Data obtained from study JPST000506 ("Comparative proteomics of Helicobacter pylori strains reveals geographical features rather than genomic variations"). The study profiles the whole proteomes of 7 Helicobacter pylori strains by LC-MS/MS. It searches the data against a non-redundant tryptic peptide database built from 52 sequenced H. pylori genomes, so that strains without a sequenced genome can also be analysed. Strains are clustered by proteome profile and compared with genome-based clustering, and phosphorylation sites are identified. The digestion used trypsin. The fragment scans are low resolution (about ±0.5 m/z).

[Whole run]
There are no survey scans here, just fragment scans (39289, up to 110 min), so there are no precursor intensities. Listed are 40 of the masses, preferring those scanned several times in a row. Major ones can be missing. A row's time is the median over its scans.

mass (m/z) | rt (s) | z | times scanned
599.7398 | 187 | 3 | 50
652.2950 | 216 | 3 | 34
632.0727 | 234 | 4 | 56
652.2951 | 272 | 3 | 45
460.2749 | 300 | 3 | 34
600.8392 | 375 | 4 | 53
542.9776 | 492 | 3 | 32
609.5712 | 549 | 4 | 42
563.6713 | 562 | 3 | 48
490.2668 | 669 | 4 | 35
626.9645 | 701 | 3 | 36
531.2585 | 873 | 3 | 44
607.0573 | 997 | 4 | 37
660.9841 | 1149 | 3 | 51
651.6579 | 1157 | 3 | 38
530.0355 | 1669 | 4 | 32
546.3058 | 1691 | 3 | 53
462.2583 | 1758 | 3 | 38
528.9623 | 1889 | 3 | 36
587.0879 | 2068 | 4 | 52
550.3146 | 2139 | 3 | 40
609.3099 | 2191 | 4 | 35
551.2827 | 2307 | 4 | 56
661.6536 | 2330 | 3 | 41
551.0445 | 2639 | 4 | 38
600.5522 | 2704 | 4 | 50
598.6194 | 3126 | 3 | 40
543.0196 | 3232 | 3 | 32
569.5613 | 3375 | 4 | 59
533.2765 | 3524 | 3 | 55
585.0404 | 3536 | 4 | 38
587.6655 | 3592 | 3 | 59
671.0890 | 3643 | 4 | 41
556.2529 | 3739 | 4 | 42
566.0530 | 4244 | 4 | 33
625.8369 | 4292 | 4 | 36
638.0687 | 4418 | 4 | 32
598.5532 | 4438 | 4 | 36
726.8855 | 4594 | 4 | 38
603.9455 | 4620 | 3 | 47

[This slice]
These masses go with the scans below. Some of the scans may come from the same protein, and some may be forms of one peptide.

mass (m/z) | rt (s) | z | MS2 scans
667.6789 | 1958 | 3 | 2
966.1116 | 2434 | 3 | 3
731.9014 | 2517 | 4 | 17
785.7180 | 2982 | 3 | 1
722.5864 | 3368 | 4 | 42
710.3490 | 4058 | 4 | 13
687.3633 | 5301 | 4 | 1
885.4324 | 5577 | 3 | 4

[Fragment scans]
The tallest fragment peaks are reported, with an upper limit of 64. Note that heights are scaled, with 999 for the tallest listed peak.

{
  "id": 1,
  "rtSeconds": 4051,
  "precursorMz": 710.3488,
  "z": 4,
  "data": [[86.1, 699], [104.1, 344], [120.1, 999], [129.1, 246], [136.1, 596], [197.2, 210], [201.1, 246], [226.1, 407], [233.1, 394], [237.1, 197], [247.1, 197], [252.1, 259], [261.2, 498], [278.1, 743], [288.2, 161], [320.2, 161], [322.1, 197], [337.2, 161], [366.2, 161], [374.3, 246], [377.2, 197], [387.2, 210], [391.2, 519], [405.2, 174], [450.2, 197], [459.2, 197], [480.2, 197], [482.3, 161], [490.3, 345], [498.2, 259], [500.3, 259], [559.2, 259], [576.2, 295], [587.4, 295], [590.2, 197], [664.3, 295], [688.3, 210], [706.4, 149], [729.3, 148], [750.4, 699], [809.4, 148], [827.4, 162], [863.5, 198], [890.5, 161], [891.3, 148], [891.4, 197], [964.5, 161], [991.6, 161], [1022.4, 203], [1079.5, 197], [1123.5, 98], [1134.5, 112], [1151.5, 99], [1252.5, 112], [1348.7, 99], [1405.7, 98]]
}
Fragment ions:
ion	m/z
y2 +NK	261.2
y3 +I	374.3
y4 2+ +V	237.1
y5 +N	587.4
y6 +Y	750.4
y7 +L	863.5
y8 +T	964.5
y9 +D	1079.5
y12 +VGI	1348.7
y13 +G	1405.7
b4	405.2
b6 +GN	576.2
b9 +LSD	891.4
b10 +M	1022.4
b4-H2O	387.2
b6-NH3	559.2
b11-H2O	1151.5
b12-H2O	1252.5
a4	377.2
a2 or y1-H2O	129.1
L/I immonium	86.1
M immonium	104.1
F immonium	120.1
Y immonium	136.1
Best match: VGTM[Oxidation]GNLSDMFTYGVGIDTLYNVINK
Match probability: 98%
Also possible: none

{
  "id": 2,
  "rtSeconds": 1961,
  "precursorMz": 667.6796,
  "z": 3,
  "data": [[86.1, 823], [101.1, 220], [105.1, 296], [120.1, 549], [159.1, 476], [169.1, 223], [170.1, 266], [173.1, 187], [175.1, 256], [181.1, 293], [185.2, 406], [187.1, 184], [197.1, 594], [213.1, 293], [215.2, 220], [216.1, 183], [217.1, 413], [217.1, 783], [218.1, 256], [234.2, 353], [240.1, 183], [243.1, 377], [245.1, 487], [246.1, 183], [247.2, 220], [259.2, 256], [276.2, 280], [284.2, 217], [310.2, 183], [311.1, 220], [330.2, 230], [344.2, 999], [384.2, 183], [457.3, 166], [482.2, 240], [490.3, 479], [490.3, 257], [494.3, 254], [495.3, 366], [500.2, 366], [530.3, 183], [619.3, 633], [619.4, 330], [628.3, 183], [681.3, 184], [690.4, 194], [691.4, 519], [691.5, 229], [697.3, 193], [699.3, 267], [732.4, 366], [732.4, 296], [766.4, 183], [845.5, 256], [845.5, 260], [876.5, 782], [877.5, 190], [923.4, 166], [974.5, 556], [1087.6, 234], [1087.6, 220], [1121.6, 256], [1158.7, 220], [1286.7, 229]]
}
Fragment ions:
ion	m/z
y1 +R	175.1
y2 +T	276.2
y4 +TI	490.3
y5 +E	619.3
y5 2+	310.2
y6 +L	732.4
y7 +I	845.5
y8 +E	974.5
y9 +L	1087.6
y10 +A	1158.7
y11 +Q	1286.7
y2-NH3	259.2
b7-H2O	697.3
L/I immonium	86.1
Best match: SQPDTGEQALEILETITR
Match probability: 99%
Also possible: none

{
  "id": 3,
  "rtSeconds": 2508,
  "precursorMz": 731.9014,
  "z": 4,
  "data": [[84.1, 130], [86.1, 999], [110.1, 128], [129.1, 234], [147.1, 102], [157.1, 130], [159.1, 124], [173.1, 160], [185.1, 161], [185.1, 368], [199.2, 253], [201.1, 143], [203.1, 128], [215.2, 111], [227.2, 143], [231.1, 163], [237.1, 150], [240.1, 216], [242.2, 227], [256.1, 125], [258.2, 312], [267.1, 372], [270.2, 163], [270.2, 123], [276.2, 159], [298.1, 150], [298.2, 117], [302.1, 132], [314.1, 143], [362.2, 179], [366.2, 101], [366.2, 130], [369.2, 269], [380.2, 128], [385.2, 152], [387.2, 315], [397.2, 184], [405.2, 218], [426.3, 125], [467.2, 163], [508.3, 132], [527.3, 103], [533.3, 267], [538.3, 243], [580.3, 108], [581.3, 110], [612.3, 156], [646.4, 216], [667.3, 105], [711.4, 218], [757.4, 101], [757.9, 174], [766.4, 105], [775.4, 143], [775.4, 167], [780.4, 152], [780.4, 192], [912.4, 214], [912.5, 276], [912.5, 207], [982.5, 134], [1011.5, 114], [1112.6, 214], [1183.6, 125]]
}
Fragment ions:
ion	m/z
y1 +K	147.1
y5	580.3
y6 +S	667.3
y10 2+	533.3
y12 2+ +GT	612.3
y1-H2O	129.1
y2-H2O	276.2
a3	215.2
L/I immonium	86.1
Best match: ANGLVDFSKVLQNTTIGTLDLGSNATFK
Match probability: 90%
Also possible: none

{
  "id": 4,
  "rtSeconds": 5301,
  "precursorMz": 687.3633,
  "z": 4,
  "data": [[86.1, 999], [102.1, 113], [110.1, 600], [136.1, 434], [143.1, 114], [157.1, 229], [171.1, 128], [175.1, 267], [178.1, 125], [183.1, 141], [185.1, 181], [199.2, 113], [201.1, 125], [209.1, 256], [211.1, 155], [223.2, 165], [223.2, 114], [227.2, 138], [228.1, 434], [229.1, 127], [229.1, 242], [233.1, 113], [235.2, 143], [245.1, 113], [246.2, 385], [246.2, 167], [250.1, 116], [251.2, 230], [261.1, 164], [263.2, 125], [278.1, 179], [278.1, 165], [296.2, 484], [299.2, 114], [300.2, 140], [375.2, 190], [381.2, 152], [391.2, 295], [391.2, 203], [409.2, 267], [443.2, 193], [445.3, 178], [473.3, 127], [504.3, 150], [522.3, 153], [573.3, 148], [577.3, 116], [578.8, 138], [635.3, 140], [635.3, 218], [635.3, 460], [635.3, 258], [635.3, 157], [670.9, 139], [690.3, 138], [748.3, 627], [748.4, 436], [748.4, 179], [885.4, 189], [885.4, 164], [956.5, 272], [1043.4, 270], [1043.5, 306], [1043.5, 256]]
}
Fragment ions:
ion	m/z
y1 +R	175.1
y7 2+	409.2
y9 +PE	1043.5
y9 2+	522.3
y10 2+ +I	578.8
y11 2+ +I	635.3
y12 2+ +A	670.9
y1-H2O	157.1
L/I immonium	86.1
Y immonium	136.1
Best match: GKTYILKDEEIDAIIPEGIDDQNR with an M+1 precursor
Match probability: 50%
Also possible: none

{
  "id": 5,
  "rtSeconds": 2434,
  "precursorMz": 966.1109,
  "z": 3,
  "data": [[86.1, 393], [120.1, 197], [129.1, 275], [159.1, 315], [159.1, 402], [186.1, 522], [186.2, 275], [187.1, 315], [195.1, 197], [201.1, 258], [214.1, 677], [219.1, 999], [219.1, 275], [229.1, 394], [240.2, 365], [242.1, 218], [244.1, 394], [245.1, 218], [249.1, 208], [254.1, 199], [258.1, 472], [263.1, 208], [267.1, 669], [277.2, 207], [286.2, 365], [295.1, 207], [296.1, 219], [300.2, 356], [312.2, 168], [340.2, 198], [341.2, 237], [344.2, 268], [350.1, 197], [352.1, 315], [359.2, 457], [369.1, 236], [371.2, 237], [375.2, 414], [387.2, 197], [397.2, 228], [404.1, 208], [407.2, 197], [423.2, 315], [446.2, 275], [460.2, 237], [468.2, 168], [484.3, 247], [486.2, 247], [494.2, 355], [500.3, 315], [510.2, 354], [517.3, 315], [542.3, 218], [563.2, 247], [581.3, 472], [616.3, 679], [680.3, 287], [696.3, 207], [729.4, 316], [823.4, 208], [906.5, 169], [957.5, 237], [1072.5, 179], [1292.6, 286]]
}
Fragment ions:
ion	m/z
y2 +PK	244.1
y4 +NQ	486.2
y1-H2O	129.1
y4-H2O	468.2
b11-H2O 2+	680.3
a3	460.2
F immonium	120.1
W immonium	159.1
Best match: WWN[Deamidated]GWFEGVVDWYGGRNWNNQPK
Match probability: 25%
Also possible: TALHSANDDDLM[Oxidation]AGIFDEFNELKANK with an M+1 precursor (confidence 15%); WWNGWFEGVVDWYGGRNWNNQPK with an M+1 precursor (confidence 10%)

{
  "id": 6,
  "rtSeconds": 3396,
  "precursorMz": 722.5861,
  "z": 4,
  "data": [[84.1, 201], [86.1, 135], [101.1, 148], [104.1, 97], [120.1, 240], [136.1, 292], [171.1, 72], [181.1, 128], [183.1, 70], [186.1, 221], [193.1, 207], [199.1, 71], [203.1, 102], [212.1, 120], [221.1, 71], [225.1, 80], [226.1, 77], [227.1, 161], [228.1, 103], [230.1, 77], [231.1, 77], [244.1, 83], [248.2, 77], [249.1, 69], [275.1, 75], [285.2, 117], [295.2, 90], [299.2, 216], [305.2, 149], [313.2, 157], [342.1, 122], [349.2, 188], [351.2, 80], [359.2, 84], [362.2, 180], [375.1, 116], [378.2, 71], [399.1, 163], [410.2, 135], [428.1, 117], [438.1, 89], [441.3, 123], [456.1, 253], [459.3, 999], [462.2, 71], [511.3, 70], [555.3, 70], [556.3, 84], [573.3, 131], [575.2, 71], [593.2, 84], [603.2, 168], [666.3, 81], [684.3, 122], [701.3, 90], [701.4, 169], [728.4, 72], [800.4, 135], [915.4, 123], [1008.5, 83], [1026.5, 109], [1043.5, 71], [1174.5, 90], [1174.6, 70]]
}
Fragment ions:
ion	m/z
y3 2+ +HGK	171.1
y4 +S	428.1
y5 +Q	556.3
y6 +K	684.3
y2-H2O	186.1
y4-H2O	410.2
b2-H2O	183.1
b12 2+ or y6-H2O	666.3
L/I immonium	86.1
F immonium	120.1
Y immonium	136.1
Best match: ISC[Carbamidomethyl]KASGYTFTDYYM[Oxidation]NWVKQSHGK
Match probability: 35%
Also possible: none

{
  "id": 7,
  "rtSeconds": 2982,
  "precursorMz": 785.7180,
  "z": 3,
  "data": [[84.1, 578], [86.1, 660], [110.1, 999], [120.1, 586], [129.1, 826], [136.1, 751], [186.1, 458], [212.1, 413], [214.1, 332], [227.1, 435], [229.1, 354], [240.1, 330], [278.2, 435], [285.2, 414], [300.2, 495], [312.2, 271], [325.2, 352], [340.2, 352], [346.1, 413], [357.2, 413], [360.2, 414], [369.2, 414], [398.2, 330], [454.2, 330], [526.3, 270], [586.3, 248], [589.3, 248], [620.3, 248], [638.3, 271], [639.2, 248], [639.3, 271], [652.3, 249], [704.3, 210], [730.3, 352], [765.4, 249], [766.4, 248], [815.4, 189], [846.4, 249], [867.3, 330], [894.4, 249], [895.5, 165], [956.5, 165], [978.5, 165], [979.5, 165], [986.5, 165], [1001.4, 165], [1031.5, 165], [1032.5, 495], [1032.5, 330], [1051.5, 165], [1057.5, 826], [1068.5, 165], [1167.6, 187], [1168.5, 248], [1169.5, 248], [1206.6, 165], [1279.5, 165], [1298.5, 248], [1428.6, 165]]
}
Fragment ions:
ion	m/z
y6	765.4
y7 +E	894.4
y8 +Y	1057.5
b4	357.2
b9	956.5
b12 +NEV	1298.5
y5-NH3	620.3
a3	214.1
a6	589.3
a8	815.4
L/I immonium	86.1
F immonium	120.1
Y immonium	136.1
y7 isotope	895.5
Best match: GLADIFPEINEVYEQGLYER
Match probability: 80%
Also possible: none

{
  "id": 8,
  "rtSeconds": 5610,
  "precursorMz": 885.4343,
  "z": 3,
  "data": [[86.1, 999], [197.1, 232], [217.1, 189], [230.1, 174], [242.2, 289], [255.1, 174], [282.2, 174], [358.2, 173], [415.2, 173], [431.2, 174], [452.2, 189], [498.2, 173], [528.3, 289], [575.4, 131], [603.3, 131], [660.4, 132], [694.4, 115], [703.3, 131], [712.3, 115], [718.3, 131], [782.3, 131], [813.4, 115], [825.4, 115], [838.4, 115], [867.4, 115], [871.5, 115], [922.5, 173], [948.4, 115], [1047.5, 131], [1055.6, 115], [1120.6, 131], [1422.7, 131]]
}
Fragment ions:
ion	m/z
y7	825.4
y8 +P	922.5
y12	1422.7
y12 2+	712.3
y19 2+	1120.6
y21 3+ +TP	813.4
b2 +DT	217.1
b4 +TP	415.2
b15 2+	867.4
y5-H2O	603.3
y12-NH3 2+ or y12-H2O 2+	703.3
L/I immonium	86.1
Best match: DTTPEATEKVC[Carbamidomethyl]QKMLPGFGELM[Oxidation]R
Match probability: 90%
Also possible: none

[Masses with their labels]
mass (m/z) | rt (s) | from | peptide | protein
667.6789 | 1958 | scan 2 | SQPDTGEQALEILETITR | recA
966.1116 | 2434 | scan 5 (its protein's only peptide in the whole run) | WWN[Deamidated]GWFEGVVDWYGGRNWNNQPK (only a guess) | Outer membrane beta-barrel protein HofG (A0AB37UY95), if the peptide is right (rests on one peptide)
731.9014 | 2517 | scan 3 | ANGLVDFSKVLQNTTIGTLDLGSNATFK | Toxin (A0A7K1P1H8)
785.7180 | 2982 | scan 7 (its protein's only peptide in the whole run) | GLADIFPEINEVYEQGLYER (uncertain) | parB, if the peptide is right (rests on one peptide)
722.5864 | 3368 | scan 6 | ISC[Carbamidomethyl]KASGYTFTDYYM[Oxidation]NWVKQSHGK (only a guess) | -
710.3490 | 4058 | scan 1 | VGTM[Oxidation]GNLSDMFTYGVGIDTLYNVINK | Outer membrane protein (A0A0K9MUM7)
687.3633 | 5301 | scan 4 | GKTYILKDEEIDAIIPEGIDDQNR with an M+1 precursor (uncertain) | a variant or close relative of dnaJ, if the peptide is right
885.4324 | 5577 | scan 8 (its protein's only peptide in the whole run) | DTTPEATEKVC[Carbamidomethyl]QKMLPGFGELM[Oxidation]R | Molybdopterin adenylyltransferase (A0A518YFH6) (rests on one peptide)